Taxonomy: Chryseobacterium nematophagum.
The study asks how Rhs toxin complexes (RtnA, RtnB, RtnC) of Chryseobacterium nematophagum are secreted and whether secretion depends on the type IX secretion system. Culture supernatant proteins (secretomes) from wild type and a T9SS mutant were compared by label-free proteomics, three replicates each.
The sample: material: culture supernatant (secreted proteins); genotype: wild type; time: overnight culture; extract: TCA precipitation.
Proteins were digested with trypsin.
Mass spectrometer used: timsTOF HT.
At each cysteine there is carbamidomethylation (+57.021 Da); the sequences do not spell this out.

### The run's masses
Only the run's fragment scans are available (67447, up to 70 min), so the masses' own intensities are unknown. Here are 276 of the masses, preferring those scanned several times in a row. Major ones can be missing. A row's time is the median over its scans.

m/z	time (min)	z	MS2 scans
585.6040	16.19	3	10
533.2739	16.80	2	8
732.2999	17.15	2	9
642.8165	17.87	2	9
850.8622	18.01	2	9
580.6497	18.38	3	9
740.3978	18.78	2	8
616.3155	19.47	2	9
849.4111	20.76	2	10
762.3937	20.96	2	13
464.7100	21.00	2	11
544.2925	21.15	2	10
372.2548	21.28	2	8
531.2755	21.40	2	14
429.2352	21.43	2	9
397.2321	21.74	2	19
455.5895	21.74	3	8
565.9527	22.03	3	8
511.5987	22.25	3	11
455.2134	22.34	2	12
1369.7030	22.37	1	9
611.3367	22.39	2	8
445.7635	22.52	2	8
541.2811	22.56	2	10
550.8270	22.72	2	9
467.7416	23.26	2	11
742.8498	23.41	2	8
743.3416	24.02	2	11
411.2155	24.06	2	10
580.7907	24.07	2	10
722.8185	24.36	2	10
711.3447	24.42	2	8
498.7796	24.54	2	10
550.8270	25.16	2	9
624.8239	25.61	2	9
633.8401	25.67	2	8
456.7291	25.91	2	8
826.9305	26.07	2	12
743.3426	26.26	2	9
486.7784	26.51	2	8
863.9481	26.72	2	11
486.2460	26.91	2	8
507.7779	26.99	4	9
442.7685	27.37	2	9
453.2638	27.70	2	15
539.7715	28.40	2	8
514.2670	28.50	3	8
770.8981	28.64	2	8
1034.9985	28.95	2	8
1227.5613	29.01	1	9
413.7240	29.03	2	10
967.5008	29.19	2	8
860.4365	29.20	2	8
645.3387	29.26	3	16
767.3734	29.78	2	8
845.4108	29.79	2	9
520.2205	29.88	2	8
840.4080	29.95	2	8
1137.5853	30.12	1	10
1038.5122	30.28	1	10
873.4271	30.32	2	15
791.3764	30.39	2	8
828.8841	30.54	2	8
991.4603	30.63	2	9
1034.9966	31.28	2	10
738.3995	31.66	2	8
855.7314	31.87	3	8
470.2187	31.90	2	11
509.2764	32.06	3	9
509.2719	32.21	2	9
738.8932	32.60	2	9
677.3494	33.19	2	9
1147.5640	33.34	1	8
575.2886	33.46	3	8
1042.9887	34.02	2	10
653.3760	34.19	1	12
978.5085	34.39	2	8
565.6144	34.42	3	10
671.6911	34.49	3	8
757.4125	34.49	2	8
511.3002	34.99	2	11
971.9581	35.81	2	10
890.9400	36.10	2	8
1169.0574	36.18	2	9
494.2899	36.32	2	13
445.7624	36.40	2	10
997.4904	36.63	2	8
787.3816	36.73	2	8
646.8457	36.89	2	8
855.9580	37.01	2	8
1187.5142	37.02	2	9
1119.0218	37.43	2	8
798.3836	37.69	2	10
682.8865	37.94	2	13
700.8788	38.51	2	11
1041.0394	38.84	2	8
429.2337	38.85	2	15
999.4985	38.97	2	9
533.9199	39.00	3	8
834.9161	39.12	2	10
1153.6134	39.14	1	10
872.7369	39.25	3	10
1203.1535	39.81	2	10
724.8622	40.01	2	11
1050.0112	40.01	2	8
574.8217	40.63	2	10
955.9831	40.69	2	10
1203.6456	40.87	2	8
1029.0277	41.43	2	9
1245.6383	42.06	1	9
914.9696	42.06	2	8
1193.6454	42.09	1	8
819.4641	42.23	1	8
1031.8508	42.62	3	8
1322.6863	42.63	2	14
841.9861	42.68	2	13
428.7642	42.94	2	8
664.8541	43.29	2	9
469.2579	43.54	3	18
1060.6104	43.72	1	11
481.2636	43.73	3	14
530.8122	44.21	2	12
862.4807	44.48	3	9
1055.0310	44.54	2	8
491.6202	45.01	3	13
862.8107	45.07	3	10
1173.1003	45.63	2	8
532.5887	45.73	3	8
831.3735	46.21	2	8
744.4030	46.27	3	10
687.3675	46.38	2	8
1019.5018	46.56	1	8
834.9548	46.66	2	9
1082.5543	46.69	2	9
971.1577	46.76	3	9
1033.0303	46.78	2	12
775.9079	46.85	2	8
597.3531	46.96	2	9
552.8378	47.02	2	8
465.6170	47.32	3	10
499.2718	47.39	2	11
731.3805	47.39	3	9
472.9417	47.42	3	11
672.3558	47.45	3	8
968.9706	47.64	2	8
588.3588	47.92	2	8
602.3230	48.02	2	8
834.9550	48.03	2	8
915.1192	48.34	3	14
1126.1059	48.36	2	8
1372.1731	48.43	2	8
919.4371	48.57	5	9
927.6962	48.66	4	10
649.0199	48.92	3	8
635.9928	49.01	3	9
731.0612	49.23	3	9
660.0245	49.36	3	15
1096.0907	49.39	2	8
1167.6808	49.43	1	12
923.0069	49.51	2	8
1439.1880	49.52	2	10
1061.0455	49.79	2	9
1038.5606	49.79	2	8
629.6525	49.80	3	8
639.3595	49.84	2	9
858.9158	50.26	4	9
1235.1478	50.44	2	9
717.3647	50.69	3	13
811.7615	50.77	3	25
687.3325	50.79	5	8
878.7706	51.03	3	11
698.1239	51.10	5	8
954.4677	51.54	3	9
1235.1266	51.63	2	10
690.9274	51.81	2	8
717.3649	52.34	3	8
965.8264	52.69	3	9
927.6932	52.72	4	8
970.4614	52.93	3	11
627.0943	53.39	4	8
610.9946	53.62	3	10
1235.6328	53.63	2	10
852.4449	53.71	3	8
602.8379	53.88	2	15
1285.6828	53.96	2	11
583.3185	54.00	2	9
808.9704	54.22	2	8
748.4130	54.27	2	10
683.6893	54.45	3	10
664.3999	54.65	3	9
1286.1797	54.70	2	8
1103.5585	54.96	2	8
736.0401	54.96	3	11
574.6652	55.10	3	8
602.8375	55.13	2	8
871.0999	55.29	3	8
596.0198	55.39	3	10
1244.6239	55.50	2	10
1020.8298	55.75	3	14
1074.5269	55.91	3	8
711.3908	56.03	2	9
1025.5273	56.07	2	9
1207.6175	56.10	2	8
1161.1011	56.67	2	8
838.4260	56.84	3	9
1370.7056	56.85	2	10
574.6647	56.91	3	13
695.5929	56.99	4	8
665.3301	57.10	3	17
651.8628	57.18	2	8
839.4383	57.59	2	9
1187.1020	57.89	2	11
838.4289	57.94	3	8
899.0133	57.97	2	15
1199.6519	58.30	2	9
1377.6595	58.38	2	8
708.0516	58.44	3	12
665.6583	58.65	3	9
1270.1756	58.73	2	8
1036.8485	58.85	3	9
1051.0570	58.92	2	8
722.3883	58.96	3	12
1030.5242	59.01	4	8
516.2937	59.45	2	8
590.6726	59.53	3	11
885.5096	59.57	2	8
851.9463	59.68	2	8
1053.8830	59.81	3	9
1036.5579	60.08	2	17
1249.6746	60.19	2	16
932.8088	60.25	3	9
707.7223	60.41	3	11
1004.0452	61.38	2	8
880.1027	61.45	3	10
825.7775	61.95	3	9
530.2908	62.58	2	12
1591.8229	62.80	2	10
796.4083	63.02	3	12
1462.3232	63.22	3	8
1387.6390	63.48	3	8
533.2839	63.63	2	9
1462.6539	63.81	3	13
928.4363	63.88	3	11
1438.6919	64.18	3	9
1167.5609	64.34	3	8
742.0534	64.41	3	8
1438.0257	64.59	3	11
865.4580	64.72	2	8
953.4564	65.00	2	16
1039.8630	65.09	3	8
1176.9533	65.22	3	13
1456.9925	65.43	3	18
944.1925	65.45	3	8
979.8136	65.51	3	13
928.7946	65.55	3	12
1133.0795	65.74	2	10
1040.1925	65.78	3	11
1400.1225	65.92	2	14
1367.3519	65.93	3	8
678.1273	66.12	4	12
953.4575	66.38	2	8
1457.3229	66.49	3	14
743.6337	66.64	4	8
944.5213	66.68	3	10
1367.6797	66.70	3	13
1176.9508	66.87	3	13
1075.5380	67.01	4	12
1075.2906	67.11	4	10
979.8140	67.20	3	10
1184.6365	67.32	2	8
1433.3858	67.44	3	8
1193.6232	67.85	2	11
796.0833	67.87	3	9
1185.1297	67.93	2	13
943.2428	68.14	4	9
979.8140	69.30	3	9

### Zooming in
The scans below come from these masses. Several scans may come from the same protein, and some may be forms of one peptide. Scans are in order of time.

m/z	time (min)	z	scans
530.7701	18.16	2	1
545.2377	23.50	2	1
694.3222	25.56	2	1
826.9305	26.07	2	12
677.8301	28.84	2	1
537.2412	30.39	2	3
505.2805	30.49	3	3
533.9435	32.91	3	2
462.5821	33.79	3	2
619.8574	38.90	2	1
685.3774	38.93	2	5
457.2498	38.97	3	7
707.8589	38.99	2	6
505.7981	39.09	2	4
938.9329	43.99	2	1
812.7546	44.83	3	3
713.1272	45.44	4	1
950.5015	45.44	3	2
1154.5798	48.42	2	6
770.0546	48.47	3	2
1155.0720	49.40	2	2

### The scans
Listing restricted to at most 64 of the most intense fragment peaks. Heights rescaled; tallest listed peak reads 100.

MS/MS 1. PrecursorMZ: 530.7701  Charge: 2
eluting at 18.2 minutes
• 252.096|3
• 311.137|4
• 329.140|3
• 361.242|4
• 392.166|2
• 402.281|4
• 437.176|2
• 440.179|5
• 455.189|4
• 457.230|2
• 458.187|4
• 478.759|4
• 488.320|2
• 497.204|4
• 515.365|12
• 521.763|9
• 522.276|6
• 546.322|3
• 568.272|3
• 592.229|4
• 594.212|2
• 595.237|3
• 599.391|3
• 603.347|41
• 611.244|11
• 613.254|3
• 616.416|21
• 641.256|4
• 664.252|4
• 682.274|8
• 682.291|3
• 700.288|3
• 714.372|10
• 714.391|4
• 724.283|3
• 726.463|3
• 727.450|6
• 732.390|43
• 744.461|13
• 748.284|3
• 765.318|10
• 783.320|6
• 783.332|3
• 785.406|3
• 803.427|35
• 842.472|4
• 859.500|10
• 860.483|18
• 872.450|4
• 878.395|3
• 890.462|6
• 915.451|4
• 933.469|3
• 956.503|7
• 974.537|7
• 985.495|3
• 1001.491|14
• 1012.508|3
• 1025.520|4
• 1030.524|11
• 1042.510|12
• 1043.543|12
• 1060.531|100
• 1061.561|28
Leading candidate: ST[Dehydrated]SAEGNATIK
Conf.: 55%
Lower-ranked matches: S[Dehydrated]TSAEGNATIK, probability 30%
Positional isomers that this scan does not fully resolve.
From: Outer membrane lipoprotein carrier protein LolA (D1632_06185, A0A3M7LCP9)
Fragment assignments, taking the likeliest candidate: 361.24 y3 | 546.32 y5 | 603.35 y6 | 732.39 y7 | 803.43 y8 | 890.46 y9 | 329.14 b4 | 458.19 b5 | 700.29 b8 | 714.37 y7-H2O | 785.41 y8-H2O | 872.45 y9-H2O | 311.14 b4-H2O | 440.18 b5-H2O | 497.20 b6-H2O | 611.24 b7-H2O | 682.27 b8-H2O | 783.33 b9-H2O | 521.76 precursor-H2O^2 | 1060.53 precursor

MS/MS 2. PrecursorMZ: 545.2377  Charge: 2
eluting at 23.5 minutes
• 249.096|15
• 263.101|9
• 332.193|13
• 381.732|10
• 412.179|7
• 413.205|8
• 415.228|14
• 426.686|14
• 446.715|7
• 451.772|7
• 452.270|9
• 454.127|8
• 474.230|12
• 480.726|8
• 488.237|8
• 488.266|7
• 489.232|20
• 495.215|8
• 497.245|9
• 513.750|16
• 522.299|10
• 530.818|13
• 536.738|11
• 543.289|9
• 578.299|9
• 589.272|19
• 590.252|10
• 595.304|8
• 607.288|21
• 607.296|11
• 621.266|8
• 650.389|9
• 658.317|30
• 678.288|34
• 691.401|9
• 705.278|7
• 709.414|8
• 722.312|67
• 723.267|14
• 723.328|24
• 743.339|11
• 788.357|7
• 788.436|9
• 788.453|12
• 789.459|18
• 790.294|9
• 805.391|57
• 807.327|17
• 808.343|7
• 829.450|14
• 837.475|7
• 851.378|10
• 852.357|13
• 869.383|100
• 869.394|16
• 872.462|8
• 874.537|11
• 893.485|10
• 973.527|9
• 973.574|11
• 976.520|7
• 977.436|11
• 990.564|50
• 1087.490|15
Leading candidate: GYFDQM[Oxidation]GQK
Conf.: 99%
From: Outer membrane lipoprotein carrier protein LolA (D1632_06185, A0A3M7LCP9)
Fragment assignments: 332.19 y3 | 607.29 y5 | 722.31 y6 | 869.38 y7 | 415.23 y4-CH4SO | 543.29 y5-CH4SO | 590.25 y5-NH3 | 658.32 y6-CH4SO | 705.28 y6-NH3 | 851.38 y7-H2O | 852.36 y7-NH3 | 426.69 y7-NH3^2

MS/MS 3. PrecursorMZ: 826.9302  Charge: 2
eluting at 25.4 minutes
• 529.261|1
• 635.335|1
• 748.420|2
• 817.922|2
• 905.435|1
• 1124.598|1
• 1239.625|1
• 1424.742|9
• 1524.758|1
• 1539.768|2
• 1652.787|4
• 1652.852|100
Leading candidate: IDGKDYNVLTSDKGK
Conf.: 90%
From: Outer membrane lipoprotein carrier protein LolA (D1632_06185, A0A3M7LCP9)
Fragment assignments: 635.34 y6 | 748.42 y7 | 1124.60 y10 | 1239.63 y11 | 1424.74 y13 | 1539.77 y14 | 529.26 b5 | 905.44 b8 | 817.92 precursor-H2O^2 | 1652.85 precursor

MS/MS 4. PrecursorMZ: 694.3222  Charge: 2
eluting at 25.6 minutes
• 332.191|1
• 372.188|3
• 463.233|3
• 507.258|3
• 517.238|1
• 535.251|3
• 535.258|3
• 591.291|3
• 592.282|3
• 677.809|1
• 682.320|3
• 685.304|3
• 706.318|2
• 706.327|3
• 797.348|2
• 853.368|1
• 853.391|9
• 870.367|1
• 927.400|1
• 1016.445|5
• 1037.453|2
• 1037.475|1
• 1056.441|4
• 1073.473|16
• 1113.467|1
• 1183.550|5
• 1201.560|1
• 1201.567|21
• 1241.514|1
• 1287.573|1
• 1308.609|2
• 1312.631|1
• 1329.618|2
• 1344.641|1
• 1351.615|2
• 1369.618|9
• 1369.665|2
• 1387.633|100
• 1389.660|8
Leading candidate: GEKGYFDQMGQK
Conf.: 99%
From: Outer membrane lipoprotein carrier protein LolA (D1632_06185, A0A3M7LCP9)
Fragment assignments: 332.19 y3 | 463.23 y4 | 591.29 y5 | 706.32 y6 | 853.39 y7 | 1016.45 y8 | 1073.47 y9 | 1201.57 y10 | 372.19 b4 | 535.25 b5 | 682.32 b6 | 797.35 b7 | 1056.44 b9 | 1113.47 b10 | 1183.55 y10-H2O | 592.28 y10-H2O^2 | 517.24 b5-H2O | 507.26 a5 | 1387.63 precursor

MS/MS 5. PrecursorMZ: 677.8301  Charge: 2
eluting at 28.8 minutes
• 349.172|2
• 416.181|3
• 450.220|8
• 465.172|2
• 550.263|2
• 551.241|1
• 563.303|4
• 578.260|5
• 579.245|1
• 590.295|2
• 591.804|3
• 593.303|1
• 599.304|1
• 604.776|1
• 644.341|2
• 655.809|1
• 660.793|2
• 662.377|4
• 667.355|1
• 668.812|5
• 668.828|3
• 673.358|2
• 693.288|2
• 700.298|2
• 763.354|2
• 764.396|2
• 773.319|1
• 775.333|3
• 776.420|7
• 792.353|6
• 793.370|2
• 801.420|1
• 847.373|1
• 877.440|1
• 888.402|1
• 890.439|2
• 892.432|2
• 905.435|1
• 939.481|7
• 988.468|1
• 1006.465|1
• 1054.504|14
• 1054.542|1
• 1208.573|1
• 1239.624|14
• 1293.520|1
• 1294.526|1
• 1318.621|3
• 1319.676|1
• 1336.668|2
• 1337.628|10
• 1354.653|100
Leading candidate: DGKDYNVLTSDK
Conf.: 99%
From: Outer membrane lipoprotein carrier protein LolA (D1632_06185, A0A3M7LCP9)
Fragment assignments: 349.17 y3 | 450.22 y4 | 563.30 y5 | 662.38 y6 | 776.42 y7 | 939.48 y8 | 1054.50 y9 | 591.80 y10^2 | 1239.62 y11 | 416.18 b4 | 579.25 b5 | 693.29 b6 | 792.35 b7 | 905.44 b8 | 604.78 b11^2 | 775.33 b7-NH3 | 888.40 b8-NH3 | 988.47 b9-H2O | 877.44 a8 | 668.83 precursor-H2O^2 | 1354.65 precursor

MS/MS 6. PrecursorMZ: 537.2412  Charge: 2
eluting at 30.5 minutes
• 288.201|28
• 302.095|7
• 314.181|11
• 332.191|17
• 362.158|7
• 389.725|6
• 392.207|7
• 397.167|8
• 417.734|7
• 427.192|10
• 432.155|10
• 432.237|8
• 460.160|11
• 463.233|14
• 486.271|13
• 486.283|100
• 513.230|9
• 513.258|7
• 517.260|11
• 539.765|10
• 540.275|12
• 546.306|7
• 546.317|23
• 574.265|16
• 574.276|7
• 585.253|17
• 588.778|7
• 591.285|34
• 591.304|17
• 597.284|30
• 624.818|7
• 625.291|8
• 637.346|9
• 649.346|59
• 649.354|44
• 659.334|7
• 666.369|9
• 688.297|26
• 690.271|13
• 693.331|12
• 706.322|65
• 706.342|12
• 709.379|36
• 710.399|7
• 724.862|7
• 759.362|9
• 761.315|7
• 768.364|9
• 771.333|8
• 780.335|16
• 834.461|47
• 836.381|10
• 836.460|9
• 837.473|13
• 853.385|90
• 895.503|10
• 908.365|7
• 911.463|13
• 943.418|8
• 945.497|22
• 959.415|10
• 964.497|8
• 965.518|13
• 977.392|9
Relative to scan 2, the neutral mass is about 15.99 Da lighter. Recurring here: scan 2's y3. Shifted by that mass: scan 2's y5 to 591.29, y6 to 706.32, y7 to 853.39.
Leading candidate: GYFDQMGQK
Conf.: 99%
From: Outer membrane lipoprotein carrier protein LolA (D1632_06185, A0A3M7LCP9)
Fragment assignments: 332.19 y3 | 463.23 y4 | 591.29 y5 | 706.32 y6 | 853.39 y7 | 427.19 y7^2 | 314.18 y3-H2O | 574.27 y5-NH3 | 688.30 y6-H2O | 432.16 int(DQMG)

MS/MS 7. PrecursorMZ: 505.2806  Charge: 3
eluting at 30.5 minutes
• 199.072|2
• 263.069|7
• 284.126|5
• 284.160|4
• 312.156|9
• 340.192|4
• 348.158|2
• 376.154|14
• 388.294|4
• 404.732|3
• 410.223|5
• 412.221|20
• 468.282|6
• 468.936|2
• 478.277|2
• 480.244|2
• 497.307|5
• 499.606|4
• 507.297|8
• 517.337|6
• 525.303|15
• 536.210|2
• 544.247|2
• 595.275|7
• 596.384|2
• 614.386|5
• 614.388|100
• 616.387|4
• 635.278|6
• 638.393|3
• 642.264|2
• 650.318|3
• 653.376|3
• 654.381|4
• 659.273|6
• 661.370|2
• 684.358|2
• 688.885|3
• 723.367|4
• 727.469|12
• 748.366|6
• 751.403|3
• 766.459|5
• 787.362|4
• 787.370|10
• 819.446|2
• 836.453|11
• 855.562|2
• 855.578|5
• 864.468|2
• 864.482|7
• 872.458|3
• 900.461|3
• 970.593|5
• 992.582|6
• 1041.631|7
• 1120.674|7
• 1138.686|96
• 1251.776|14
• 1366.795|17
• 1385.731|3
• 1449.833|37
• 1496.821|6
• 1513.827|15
Leading candidate: M[Oxidation]DIPADKIPELKK
Conf.: 99%
From: Outer membrane lipoprotein carrier protein LolA (D1632_06185, A0A3M7LCP9)
Fragment assignments: 388.29 y3 | 517.34 y4 | 614.39 y5 | 727.47 y6 | 855.56 y7 | 970.59 y8 | 1041.63 y9 | 1138.69 y10 | 1251.78 y11 | 1366.80 y12 | 263.07 b2 | 376.15 b3 | 544.25 b5 | 659.27 b6 | 787.36 b7 | 900.46 b8 | 684.36 b12^2 | 596.38 y5-H2O | 1120.67 y10-H2O | 199.07 b2-CH4SO | 312.16 b3-CH4SO | 480.24 b5-CH4SO | 595.28 b6-CH4SO | 723.37 b7-CH4SO | 836.45 b8-CH4SO | 348.16 a3 | 872.46 a8 | 499.61 precursor-NH3^3 | 1513.83 precursor | 284.13 int(PAD) | 412.22 int(PADK) | 468.28 int(KIPE) | 525.30 int(PADKI)

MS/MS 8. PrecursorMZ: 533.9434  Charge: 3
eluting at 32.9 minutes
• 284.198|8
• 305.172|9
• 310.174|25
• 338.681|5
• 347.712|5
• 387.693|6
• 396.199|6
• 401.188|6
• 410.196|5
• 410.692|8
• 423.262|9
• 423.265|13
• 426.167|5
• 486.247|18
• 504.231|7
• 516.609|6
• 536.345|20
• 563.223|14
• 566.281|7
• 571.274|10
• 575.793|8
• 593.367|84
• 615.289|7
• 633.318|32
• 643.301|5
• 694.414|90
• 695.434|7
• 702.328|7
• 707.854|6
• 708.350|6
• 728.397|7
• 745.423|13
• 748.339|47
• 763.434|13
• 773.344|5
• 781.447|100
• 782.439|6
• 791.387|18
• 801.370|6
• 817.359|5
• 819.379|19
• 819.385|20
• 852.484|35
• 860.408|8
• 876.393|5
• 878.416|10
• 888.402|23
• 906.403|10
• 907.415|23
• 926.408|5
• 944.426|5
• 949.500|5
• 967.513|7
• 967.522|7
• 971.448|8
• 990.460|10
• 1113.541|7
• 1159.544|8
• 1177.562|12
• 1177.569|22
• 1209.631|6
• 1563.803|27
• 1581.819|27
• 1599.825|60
Leading candidate: GKHYFDASTGLLYK
Conf.: 99%
From: Outer membrane lipoprotein carrier protein LolA (D1632_06185, A0A3M7LCP9)
Fragment assignments: 310.17 y2 | 423.26 y3 | 536.35 y4 | 593.37 y5 | 694.41 y6 | 347.71 y6^2 | 781.45 y7 | 852.48 y8 | 967.51 y9 | 707.85 y12^2 | 486.25 b4 | 633.32 b5 | 748.34 b6 | 819.38 b7 | 410.20 b7^2 | 906.40 b8 | 504.23 b9^2 | 1177.56 b11 | 763.43 y7-H2O | 949.50 y9-H2O | 305.17 b3-H2O | 801.37 b7-H2O | 401.19 b7-H2O^2 | 888.40 b8-H2O | 1159.54 b11-H2O | 791.39 a7 | 878.42 a8 | 1599.83 precursor | 284.20 int(GLL) | 426.17 int(YFD) | 563.22 int(HYFD) | 708.35 y12^2 13C

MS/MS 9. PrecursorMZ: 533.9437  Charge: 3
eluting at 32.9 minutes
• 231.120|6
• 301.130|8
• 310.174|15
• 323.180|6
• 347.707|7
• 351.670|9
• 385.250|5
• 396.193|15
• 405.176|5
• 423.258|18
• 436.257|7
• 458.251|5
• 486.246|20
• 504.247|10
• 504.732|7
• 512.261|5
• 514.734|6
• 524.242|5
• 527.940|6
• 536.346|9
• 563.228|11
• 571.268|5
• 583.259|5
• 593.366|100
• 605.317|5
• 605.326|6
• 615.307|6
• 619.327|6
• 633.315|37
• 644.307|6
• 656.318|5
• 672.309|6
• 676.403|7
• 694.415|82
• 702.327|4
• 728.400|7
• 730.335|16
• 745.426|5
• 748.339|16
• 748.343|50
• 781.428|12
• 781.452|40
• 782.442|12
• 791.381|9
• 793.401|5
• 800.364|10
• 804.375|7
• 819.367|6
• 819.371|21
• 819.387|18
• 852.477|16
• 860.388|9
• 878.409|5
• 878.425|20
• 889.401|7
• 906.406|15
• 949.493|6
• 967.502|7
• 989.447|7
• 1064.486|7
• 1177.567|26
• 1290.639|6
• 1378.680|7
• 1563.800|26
Same precursor as scan 8 and at about the same time. Recurring here: that scan's y3, y4, y5, y6, y6^2, y7, y8 and y9.
Leading candidate: GKHYFDASTGLLYK
Conf.: 99%
From: Outer membrane lipoprotein carrier protein LolA (D1632_06185, A0A3M7LCP9)
Fragment assignments: 310.17 y2 | 423.26 y3 | 536.35 y4 | 593.37 y5 | 694.42 y6 | 347.71 y6^2 | 781.45 y7 | 852.48 y8 | 967.50 y9 | 323.18 b3 | 486.25 b4 | 633.32 b5 | 748.34 b6 | 819.37 b7 | 906.41 b8 | 1064.49 b10 | 1177.57 b11 | 1290.64 b12 | 676.40 y6-H2O | 949.49 y9-H2O | 615.31 b5-H2O | 730.34 b6-H2O | 889.40 b8-NH3 | 989.45 b9-H2O | 458.25 a4 | 605.32 a5 | 791.38 a7 | 878.41 a8 | 527.94 precursor-H2O^3 | 301.13 int(HY) | 563.23 int(HYFD)

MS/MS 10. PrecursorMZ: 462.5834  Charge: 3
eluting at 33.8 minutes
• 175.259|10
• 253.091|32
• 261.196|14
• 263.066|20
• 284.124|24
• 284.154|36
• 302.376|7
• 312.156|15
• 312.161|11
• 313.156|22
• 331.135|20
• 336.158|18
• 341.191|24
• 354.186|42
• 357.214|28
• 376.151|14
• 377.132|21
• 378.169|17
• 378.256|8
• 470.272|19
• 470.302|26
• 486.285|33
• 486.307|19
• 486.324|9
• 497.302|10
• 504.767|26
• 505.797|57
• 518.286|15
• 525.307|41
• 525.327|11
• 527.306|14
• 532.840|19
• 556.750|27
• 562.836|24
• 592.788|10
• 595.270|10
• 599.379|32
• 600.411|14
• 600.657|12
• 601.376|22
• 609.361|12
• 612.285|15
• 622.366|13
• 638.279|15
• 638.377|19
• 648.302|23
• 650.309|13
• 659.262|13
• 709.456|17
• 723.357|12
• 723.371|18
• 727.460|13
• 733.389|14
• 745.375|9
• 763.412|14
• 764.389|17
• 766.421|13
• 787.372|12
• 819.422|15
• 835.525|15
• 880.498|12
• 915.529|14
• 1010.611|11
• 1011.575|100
Against scan 7, this peptide measures about 128.09 Da lighter. Recurring here: scan 7's b2, b3, b6 and b7. Shifted by that mass: that scan's y5 to 486.29 (y4 here), y6 to 599.38 (y5 here), y7 to 727.46 (y6 here).
Leading candidate: M[Oxidation]DIPADKIPELK
Conf.: 90%
From: Outer membrane lipoprotein carrier protein LolA (D1632_06185, A0A3M7LCP9)
Fragment assignments: 486.29 y4 | 599.38 y5 | 727.46 y6 | 505.80 y9^2 | 263.07 b2 | 376.15 b3 | 659.26 b6 | 787.37 b7 | 709.46 y6-H2O | 723.36 b7-CH4SO

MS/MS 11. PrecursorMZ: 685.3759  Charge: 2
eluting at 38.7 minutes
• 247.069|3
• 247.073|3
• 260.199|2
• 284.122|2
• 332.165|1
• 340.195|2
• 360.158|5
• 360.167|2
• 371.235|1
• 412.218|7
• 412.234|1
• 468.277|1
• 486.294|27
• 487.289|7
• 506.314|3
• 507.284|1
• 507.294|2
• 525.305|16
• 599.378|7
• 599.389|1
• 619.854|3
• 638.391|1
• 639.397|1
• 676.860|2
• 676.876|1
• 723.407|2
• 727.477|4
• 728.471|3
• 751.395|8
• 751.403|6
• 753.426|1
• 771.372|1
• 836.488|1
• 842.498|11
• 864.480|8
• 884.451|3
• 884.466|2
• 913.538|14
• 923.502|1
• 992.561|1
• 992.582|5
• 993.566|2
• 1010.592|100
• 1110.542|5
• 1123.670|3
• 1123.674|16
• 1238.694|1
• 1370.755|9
Against scan 10, this peptide measures about 15.99 Da lighter. Recurring here: scan 10's y4, y5 and y6. Shifted by that mass: that scan's b2 to 247.07, b3 to 360.16, b7 to 771.37.
Leading candidate: MDIPADKIPELK
Conf.: 99%
From: Outer membrane lipoprotein carrier protein LolA (D1632_06185, A0A3M7LCP9)
Fragment assignments: 260.20 y2 | 486.29 y4 | 599.38 y5 | 727.48 y6 | 842.50 y7 | 913.54 y8 | 1010.59 y9 | 1123.67 y10 | 1238.69 y11 | 619.85 y11^2 | 247.07 b2 | 360.16 b3 | 771.37 b7 | 884.45 b8 | 1110.54 b10 | 371.24 y3-H2O | 468.28 y4-H2O | 992.58 y9-H2O | 993.57 y9-NH3 | 332.17 a3 | 676.86 precursor-NH3^2 | 284.12 int(PAD) | 412.22 int(PADK) | 525.31 int(PADKI)

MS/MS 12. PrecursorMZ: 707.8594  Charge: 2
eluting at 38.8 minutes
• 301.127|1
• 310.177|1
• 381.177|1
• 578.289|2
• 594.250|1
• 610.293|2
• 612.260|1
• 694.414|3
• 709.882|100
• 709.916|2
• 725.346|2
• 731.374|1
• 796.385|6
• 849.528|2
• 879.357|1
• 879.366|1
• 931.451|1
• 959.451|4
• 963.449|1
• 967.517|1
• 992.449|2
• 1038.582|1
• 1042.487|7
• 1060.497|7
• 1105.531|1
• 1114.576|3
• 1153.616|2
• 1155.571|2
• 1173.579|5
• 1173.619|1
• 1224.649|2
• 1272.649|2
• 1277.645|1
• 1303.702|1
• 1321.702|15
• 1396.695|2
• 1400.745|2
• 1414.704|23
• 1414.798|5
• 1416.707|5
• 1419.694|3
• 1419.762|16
Compared with scan 8, this peptide measures about 185.10 Da lighter. Shared peaks include that scan's y2, y6 and y9. Shifted by that mass: that scan's b11 to 992.45 (b9 here).
Leading candidate: HYFDASTGLLYK
Conf.: 90%
From: Outer membrane lipoprotein carrier protein LolA (D1632_06185, A0A3M7LCP9)
Fragment assignments: 310.18 y2 | 694.41 y6 | 967.52 y9 | 1114.58 y10 | 1277.65 y11 | 301.13 b2 | 879.37 b8 | 992.45 b9 | 1105.53 b10 | 1414.70 precursor

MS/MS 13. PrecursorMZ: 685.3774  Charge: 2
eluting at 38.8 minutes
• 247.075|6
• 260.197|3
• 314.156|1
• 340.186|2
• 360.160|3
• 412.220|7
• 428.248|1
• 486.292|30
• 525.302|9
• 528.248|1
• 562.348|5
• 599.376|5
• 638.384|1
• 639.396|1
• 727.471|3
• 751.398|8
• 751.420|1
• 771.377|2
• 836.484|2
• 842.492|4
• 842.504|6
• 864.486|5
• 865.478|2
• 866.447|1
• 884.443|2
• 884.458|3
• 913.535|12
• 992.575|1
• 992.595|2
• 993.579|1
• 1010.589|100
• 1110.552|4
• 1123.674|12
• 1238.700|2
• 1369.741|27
The same precursor as scan 11 and at about the same time. Recurring here: that scan's y4, y5, y6, y7, y8, y9, y10 and y11.
Leading candidate: MDIPADKIPELK
Conf.: 99%
From: Outer membrane lipoprotein carrier protein LolA (D1632_06185, A0A3M7LCP9)
Fragment assignments: 260.20 y2 | 486.29 y4 | 599.38 y5 | 727.47 y6 | 842.49 y7 | 913.54 y8 | 1010.59 y9 | 1123.67 y10 | 1238.70 y11 | 247.08 b2 | 360.16 b3 | 528.25 b5 | 771.38 b7 | 884.46 b8 | 1110.55 b10 | 992.58 y9-H2O | 866.45 b8-H2O | 1369.74 precursor | 340.19 int(IPE) | 412.22 int(PADK) | 428.25 int(ADKI) | 525.30 int(PADKI) | 993.58 y9-H2O 13C

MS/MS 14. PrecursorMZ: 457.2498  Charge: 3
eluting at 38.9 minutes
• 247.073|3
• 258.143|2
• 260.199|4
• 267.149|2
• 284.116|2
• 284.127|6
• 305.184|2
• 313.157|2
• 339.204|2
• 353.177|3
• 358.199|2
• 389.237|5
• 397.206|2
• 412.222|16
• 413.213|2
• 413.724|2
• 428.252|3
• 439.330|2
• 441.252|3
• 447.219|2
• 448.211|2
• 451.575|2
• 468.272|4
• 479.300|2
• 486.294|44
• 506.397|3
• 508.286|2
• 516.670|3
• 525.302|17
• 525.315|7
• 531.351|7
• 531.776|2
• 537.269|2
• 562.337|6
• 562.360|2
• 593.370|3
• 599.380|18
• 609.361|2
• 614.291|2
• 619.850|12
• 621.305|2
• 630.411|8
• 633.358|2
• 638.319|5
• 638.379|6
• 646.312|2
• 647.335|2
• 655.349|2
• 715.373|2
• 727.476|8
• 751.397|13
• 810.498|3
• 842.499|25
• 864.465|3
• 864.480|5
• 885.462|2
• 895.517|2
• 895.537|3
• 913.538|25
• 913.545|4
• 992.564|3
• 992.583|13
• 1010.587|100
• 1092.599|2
Same neutral mass as scan 11, in a different charge state and at about the same time. Recurring here: scan 11's y2, y4, y5, y6, y7, y8, y9 and y11^2.
Leading candidate: MDIPADKIPELK
Conf.: 99%
From: Outer membrane lipoprotein carrier protein LolA (D1632_06185, A0A3M7LCP9)
Fragment assignments: 260.20 y2 | 389.24 y3 | 486.29 y4 | 599.38 y5 | 727.48 y6 | 842.50 y7 | 913.54 y8 | 1010.59 y9 | 562.34 y10^2 | 619.85 y11^2 | 247.07 b2 | 895.52 y8-H2O | 992.58 y9-H2O | 451.58 precursor-NH3^3 | 397.21 int(DIPA) | 412.22 int(PADK) | 428.25 int(ADKI) | 525.30 int(PADKI)

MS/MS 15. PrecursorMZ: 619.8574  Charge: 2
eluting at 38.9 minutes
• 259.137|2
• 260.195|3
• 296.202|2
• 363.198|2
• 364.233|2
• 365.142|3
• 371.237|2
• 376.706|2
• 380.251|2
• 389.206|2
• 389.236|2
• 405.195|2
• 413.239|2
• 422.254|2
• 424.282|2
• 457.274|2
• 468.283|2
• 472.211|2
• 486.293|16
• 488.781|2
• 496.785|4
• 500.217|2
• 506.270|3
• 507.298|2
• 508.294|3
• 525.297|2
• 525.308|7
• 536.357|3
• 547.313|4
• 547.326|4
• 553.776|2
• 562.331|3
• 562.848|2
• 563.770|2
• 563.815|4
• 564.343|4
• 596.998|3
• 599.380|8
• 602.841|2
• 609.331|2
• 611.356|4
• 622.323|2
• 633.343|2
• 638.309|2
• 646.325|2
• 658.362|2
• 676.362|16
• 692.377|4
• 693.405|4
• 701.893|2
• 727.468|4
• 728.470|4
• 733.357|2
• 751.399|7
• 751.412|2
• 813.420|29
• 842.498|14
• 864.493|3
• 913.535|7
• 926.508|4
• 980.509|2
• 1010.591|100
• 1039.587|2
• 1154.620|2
Against scan 14, this peptide measures about 131.03 Da lighter. Recurring here: that scan's y3, y4, y5, y6, y7, y8, y9 and y10^2.
Leading candidate: DIPADKIPELK
Conf.: 99%
From: Outer membrane lipoprotein carrier protein LolA (D1632_06185, A0A3M7LCP9)
Fragment assignments: 260.20 y2 | 389.24 y3 | 486.29 y4 | 599.38 y5 | 727.47 y6 | 364.23 y6^2 | 842.50 y7 | 913.54 y8 | 457.27 y8^2 | 1010.59 y9 | 562.33 y10^2 | 468.28 y4-H2O | 413.24 y7-NH3^2 | 496.79 y9-H2O^2 | 622.32 b6-H2O

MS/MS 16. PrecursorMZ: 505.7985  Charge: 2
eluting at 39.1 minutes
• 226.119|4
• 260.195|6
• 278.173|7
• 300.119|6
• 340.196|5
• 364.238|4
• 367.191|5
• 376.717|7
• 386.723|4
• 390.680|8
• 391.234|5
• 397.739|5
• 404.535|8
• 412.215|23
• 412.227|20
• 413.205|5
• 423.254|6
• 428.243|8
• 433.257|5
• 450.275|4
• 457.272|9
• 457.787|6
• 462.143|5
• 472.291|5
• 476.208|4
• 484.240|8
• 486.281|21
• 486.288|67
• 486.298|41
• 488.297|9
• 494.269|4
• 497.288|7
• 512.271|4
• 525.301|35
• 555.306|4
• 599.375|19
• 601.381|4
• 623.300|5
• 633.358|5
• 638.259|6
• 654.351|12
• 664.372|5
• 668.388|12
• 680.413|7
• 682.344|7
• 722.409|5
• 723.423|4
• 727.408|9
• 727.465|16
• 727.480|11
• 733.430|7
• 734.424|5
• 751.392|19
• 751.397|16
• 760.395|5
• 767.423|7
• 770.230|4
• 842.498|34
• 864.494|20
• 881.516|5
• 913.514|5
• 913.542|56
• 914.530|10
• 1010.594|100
Compared with scan 15, the neutral mass is about 228.12 Da lighter. The peaks in common include that scan's y2, y4, y5, y6, y6^2, y7, y8 and y8^2.
Leading candidate: PADKIPELK
Conf.: 99%
From: Outer membrane lipoprotein carrier protein LolA (D1632_06185, A0A3M7LCP9)
Fragment assignments: 260.20 y2 | 486.29 y4 | 599.38 y5 | 727.47 y6 | 364.24 y6^2 | 842.50 y7 | 913.54 y8 | 457.27 y8^2 | 412.22 b4 | 525.30 b5 | 751.40 b7 | 864.49 b8 | 367.19 b7-H2O^2 | 497.29 precursor-NH3^2

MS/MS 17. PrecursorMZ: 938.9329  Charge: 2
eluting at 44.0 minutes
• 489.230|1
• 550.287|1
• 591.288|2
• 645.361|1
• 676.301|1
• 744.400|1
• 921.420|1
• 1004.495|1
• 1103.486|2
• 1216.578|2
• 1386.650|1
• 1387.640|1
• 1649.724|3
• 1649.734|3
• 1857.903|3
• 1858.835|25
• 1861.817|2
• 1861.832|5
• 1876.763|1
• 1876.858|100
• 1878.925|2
Leading candidate: QVFDGEKGYFDQMGQK
Conf.: 90%
From: Outer membrane lipoprotein carrier protein LolA (D1632_06185, A0A3M7LCP9)
Fragment assignments: 591.29 y5 | 1387.64 y12 | 1649.72 y14 | 676.30 b6 | 1876.86 precursor

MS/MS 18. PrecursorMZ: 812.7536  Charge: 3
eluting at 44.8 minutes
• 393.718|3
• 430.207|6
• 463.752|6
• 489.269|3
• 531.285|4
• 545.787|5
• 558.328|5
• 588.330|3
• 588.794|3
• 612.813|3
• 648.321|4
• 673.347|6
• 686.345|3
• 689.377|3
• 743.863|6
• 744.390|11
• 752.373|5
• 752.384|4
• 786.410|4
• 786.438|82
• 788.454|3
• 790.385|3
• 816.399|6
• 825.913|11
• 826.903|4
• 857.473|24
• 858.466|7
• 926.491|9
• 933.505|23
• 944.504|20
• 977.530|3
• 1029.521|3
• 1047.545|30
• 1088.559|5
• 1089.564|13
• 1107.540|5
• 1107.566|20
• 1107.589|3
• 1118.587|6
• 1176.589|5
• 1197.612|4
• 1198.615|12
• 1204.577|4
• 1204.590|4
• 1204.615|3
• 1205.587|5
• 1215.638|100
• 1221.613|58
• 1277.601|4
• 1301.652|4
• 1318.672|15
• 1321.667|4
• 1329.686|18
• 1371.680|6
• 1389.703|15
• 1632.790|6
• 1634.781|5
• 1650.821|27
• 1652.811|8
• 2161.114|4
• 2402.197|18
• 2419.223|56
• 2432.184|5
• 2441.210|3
Leading candidate: KSQTIDALSYNPANFPTVNVEK
Conf.: 99%
From: Outer membrane lipoprotein carrier protein LolA (D1632_06185, A0A3M7LCP9)
Fragment assignments: 489.27 y4 | 588.33 y5 | 689.38 y6 | 786.44 y7 | 393.72 y7^2 | 933.51 y8 | 1047.55 y9 | 1118.59 y10 | 1215.64 y11 | 1329.69 y12 | 790.39 y14^2 | 558.33 b5 | 673.35 b6 | 744.39 b7 | 857.47 b8 | 944.50 b9 | 1107.57 b10 | 1221.61 b11 | 1318.67 b12 | 1389.70 b13 | 752.37 b14^2 | 1650.82 b15 | 825.91 b15^2 | 2161.11 b20 | 1029.52 y9-H2O | 1197.61 y11-H2O | 1198.62 y11-NH3 | 926.49 b9-H2O | 463.75 b9-H2O^2 | 1089.56 b10-H2O | 1204.59 b11-NH3 | 1301.65 b12-NH3 | 1371.68 b13-H2O | 686.35 b13-H2O^2 | 743.86 b14-NH3^2 | 1632.79 b15-H2O | 430.21 int(PANF) | 1205.59 b11-NH3 13C

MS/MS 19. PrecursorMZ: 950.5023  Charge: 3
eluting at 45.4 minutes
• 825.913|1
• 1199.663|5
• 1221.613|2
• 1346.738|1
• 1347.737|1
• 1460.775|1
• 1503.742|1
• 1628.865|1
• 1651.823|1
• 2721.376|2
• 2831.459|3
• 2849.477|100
Relative to scan 18, this peptide measures about 413.25 Da heavier. Recurring here: that scan's b11 and b15^2. Moved by the same mass: scan 18's y7 to 1199.66 (y11 here), y8 to 1346.74 (y12 here), y9 to 1460.78 (y13 here), y11 to 1628.87 (y15 here).
Leading candidate: KSQTIDALSYNPANFPTVNVEKIDGK
Conf.: 60%
From: Outer membrane lipoprotein carrier protein LolA (D1632_06185, A0A3M7LCP9), if the peptide is right
Fragment assignments: 1199.66 y11 | 1346.74 y12 | 1460.78 y13 | 1628.87 y15 | 2721.38 y25 | 1221.61 b11 | 1503.74 b14 | 825.91 b15^2 | 2849.48 precursor | 1347.74 y12 13C

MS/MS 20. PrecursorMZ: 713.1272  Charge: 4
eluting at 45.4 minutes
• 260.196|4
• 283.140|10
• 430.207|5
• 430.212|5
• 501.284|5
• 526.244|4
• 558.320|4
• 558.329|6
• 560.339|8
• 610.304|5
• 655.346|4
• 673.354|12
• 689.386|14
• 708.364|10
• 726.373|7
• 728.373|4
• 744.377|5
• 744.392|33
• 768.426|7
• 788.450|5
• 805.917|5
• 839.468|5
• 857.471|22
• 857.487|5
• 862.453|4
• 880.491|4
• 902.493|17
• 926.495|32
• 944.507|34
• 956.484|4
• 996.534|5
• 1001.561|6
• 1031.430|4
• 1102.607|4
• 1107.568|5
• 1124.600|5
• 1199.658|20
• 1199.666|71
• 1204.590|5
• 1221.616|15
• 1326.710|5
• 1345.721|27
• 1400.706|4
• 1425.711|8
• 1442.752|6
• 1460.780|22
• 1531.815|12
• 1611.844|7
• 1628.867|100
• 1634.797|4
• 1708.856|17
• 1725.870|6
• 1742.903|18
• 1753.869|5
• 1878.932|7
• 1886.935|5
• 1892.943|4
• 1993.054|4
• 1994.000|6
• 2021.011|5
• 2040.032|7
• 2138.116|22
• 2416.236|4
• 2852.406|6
Relative to scan 18, the neutral mass is about 413.24 Da heavier. Shared peaks include scan 18's b5, b6, b7, b8, b9, b10 and b11. Shifted by that mass: that scan's y4 to 902.49 (y8 here), y5 to 1001.56 (y9 here), y6 to 1102.61 (y10 here), y7 to 1199.67 (y11 here), y9 to 1460.78 (y13 here).
Leading candidate: KSQTIDALSYNPANFPTVNVEKIDGK
Conf.: 99%
From: Outer membrane lipoprotein carrier protein LolA (D1632_06185, A0A3M7LCP9)
Fragment assignments: 560.34 y5 | 689.39 y6 | 788.45 y7 | 902.49 y8 | 1001.56 y9 | 501.28 y9^2 | 1102.61 y10 | 1199.67 y11 | 1460.78 y13 | 1531.82 y14 | 1628.87 y15 | 1742.90 y16 | 726.37 y20^3 | 558.33 b5 | 673.35 b6 | 744.39 b7 | 857.47 b8 | 944.51 b9 | 1107.57 b10 | 1221.62 b11 | 1442.75 y13-H2O | 1611.84 y15-NH3 | 805.92 y15-H2O^2 | 1725.87 y16-NH3 | 655.35 b6-H2O | 839.47 b8-H2O | 926.50 b9-H2O | 1204.59 b11-NH3 | 283.14 int(NPA) | 430.21 int(PANF)

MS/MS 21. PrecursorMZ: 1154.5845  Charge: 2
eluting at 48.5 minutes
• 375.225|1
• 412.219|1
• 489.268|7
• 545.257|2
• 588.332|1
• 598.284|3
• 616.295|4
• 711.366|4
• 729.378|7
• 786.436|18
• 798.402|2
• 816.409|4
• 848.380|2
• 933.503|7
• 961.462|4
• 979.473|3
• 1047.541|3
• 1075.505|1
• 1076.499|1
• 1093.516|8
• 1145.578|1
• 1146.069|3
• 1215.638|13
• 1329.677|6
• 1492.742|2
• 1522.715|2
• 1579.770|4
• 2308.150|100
Against scan 18, this peptide measures about 128.08 Da lighter. Recurring here: scan 18's y4, y5, y7, y8, y9, y11 and y12. Moved by the same mass: that scan's b6 to 545.26 (b5 here), b7 to 616.30 (b6 here), b8 to 729.38 (b7 here), b9 to 816.41 (b8 here), b10 to 979.47 (b9 here).
Leading candidate: SQTIDALSYNPANFPTVNVEK
Conf.: 99%
From: Outer membrane lipoprotein carrier protein LolA (D1632_06185, A0A3M7LCP9)
Fragment assignments: 375.23 y3 | 489.27 y4 | 588.33 y5 | 786.44 y7 | 933.50 y8 | 1047.54 y9 | 1215.64 y11 | 1329.68 y12 | 1492.74 y13 | 1579.77 y14 | 545.26 b5 | 616.30 b6 | 729.38 b7 | 816.41 b8 | 979.47 b9 | 1093.52 b10 | 1522.72 b14 | 412.22 b4-H2O | 598.28 b6-H2O | 711.37 b7-H2O | 798.40 b8-H2O | 961.46 b9-H2O | 1075.51 b10-H2O | 1076.50 b10-NH3 | 1145.58 precursor-H2O^2 | 1146.07 precursor-NH3^2 | 2308.15 precursor

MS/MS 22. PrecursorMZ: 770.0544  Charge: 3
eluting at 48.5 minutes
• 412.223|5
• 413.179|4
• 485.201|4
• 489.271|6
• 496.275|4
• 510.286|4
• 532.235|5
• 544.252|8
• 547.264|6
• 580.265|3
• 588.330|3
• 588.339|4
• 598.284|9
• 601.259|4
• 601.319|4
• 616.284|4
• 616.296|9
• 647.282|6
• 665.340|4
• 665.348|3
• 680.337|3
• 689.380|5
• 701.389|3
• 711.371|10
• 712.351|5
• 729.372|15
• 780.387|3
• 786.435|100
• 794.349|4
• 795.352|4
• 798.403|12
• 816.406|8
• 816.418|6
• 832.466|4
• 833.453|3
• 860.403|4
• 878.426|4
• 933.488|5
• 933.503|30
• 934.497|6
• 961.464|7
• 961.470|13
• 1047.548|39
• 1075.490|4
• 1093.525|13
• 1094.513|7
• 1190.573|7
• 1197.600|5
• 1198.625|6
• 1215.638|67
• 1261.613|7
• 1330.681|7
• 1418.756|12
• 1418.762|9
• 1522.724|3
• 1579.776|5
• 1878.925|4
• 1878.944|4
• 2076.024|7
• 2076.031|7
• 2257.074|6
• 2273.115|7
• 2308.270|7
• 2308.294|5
Same neutral mass as scan 21, in a different charge state and at about the same time. Shared peaks include that scan's b14, y4, y5, y7, y8, y9, y11 and y14.
Leading candidate: SQTIDALSYNPANFPTVNVEK
Conf.: 99%
From: Outer membrane lipoprotein carrier protein LolA (D1632_06185, A0A3M7LCP9)
Fragment assignments: 489.27 y4 | 588.34 y5 | 689.38 y6 | 786.44 y7 | 933.50 y8 | 1047.55 y9 | 1215.64 y11 | 665.34 y12^2 | 1579.78 y14 | 1878.93 y17 | 616.30 b6 | 729.37 b7 | 816.41 b8 | 1093.53 b10 | 1190.57 b11 | 1261.61 b12 | 1522.72 b14 | 1198.63 y11-NH3 | 2076.03 y19-NH3 | 412.22 b4-H2O | 598.28 b6-H2O | 711.37 b7-H2O | 712.35 b7-NH3 | 798.40 b8-H2O | 961.46 b9-H2O | 1075.49 b10-H2O | 701.39 a7

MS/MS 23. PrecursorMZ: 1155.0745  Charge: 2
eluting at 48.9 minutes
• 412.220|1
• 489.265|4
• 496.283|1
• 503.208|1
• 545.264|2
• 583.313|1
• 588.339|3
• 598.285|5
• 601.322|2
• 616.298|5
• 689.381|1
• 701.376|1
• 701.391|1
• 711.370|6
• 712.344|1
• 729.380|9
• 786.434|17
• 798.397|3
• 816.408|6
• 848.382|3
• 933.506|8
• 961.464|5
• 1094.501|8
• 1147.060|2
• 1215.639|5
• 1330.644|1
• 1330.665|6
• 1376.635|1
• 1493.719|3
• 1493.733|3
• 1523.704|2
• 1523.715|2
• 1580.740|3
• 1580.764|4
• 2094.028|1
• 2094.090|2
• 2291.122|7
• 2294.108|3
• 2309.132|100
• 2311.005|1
Relative to scan 21, the neutral mass is about 0.98 Da heavier. The peaks in common include that scan's b6, b7, b8, y4, y5, y7, y8 and y11. Moved by the same mass: that scan's b10 to 1094.50, b14 to 1523.70, y12 to 1330.67, y13 to 1493.73, y14 to 1580.76.
Leading candidate: SQTIDALSYN[Deamidated]PANFPTVNVEK
Conf.: 99%
From: Outer membrane lipoprotein carrier protein LolA (D1632_06185, A0A3M7LCP9)
Fragment assignments: 489.27 y4 | 588.34 y5 | 689.38 y6 | 786.43 y7 | 933.51 y8 | 1215.64 y11 | 1330.67 y12 | 1493.73 y13 | 1580.76 y14 | 2094.03 y19 | 545.26 b5 | 616.30 b6 | 729.38 b7 | 816.41 b8 | 1094.50 b10 | 1376.64 b13 | 1523.70 b14 | 412.22 b4-H2O | 598.29 b6-H2O | 711.37 b7-H2O | 712.34 b7-NH3 | 798.40 b8-H2O | 961.46 b9-H2O | 2309.13 precursor

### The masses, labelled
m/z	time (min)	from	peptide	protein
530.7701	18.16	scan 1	ST[Dehydrated]SAEGNATIK (site uncertain)	Outer membrane lipoprotein carrier protein LolA (A0A3M7LCP9)
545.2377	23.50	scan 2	GYFDQM[Oxidation]GQK	Outer membrane lipoprotein carrier protein LolA (A0A3M7LCP9)
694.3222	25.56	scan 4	GEKGYFDQMGQK	Outer membrane lipoprotein carrier protein LolA (A0A3M7LCP9)
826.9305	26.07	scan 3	IDGKDYNVLTSDKGK	Outer membrane lipoprotein carrier protein LolA (A0A3M7LCP9)
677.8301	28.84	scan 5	DGKDYNVLTSDK	Outer membrane lipoprotein carrier protein LolA (A0A3M7LCP9)
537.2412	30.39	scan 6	GYFDQMGQK	Outer membrane lipoprotein carrier protein LolA (A0A3M7LCP9)
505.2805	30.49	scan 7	M[Oxidation]DIPADKIPELKK	Outer membrane lipoprotein carrier protein LolA (A0A3M7LCP9)
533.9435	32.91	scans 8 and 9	GKHYFDASTGLLYK	Outer membrane lipoprotein carrier protein LolA (A0A3M7LCP9)
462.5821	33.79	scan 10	M[Oxidation]DIPADKIPELK	Outer membrane lipoprotein carrier protein LolA (A0A3M7LCP9)
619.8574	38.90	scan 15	DIPADKIPELK	Outer membrane lipoprotein carrier protein LolA (A0A3M7LCP9)
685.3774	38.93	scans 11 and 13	MDIPADKIPELK	Outer membrane lipoprotein carrier protein LolA (A0A3M7LCP9)
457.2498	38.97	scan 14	MDIPADKIPELK	Outer membrane lipoprotein carrier protein LolA (A0A3M7LCP9)
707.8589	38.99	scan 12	HYFDASTGLLYK	Outer membrane lipoprotein carrier protein LolA (A0A3M7LCP9)
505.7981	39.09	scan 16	PADKIPELK	Outer membrane lipoprotein carrier protein LolA (A0A3M7LCP9)
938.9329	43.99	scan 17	QVFDGEKGYFDQMGQK	Outer membrane lipoprotein carrier protein LolA (A0A3M7LCP9)
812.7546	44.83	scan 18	KSQTIDALSYNPANFPTVNVEK	Outer membrane lipoprotein carrier protein LolA (A0A3M7LCP9)
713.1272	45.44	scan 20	KSQTIDALSYNPANFPTVNVEKIDGK	Outer membrane lipoprotein carrier protein LolA (A0A3M7LCP9)
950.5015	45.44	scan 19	KSQTIDALSYNPANFPTVNVEKIDGK (uncertain)	Outer membrane lipoprotein carrier protein LolA (A0A3M7LCP9), if the peptide is right
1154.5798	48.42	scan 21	SQTIDALSYNPANFPTVNVEK	Outer membrane lipoprotein carrier protein LolA (A0A3M7LCP9)
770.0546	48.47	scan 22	SQTIDALSYNPANFPTVNVEK	Outer membrane lipoprotein carrier protein LolA (A0A3M7LCP9)
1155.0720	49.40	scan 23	SQTIDALSYN[Deamidated]PANFPTVNVEK	Outer membrane lipoprotein carrier protein LolA (A0A3M7LCP9)

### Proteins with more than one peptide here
- Scans 1, 2, 3, 4, 5, 6, 7, 8, 9, 10, 11, 12, 13, 14, 15, 16, 17, 18, 20, 21, 22 and 23: 15 peptides of Outer membrane lipoprotein carrier protein LolA (D1632_06185, A0A3M7LCP9). These scans cover residues 98-185 of its 227 residues. Scan 19 may belong here too.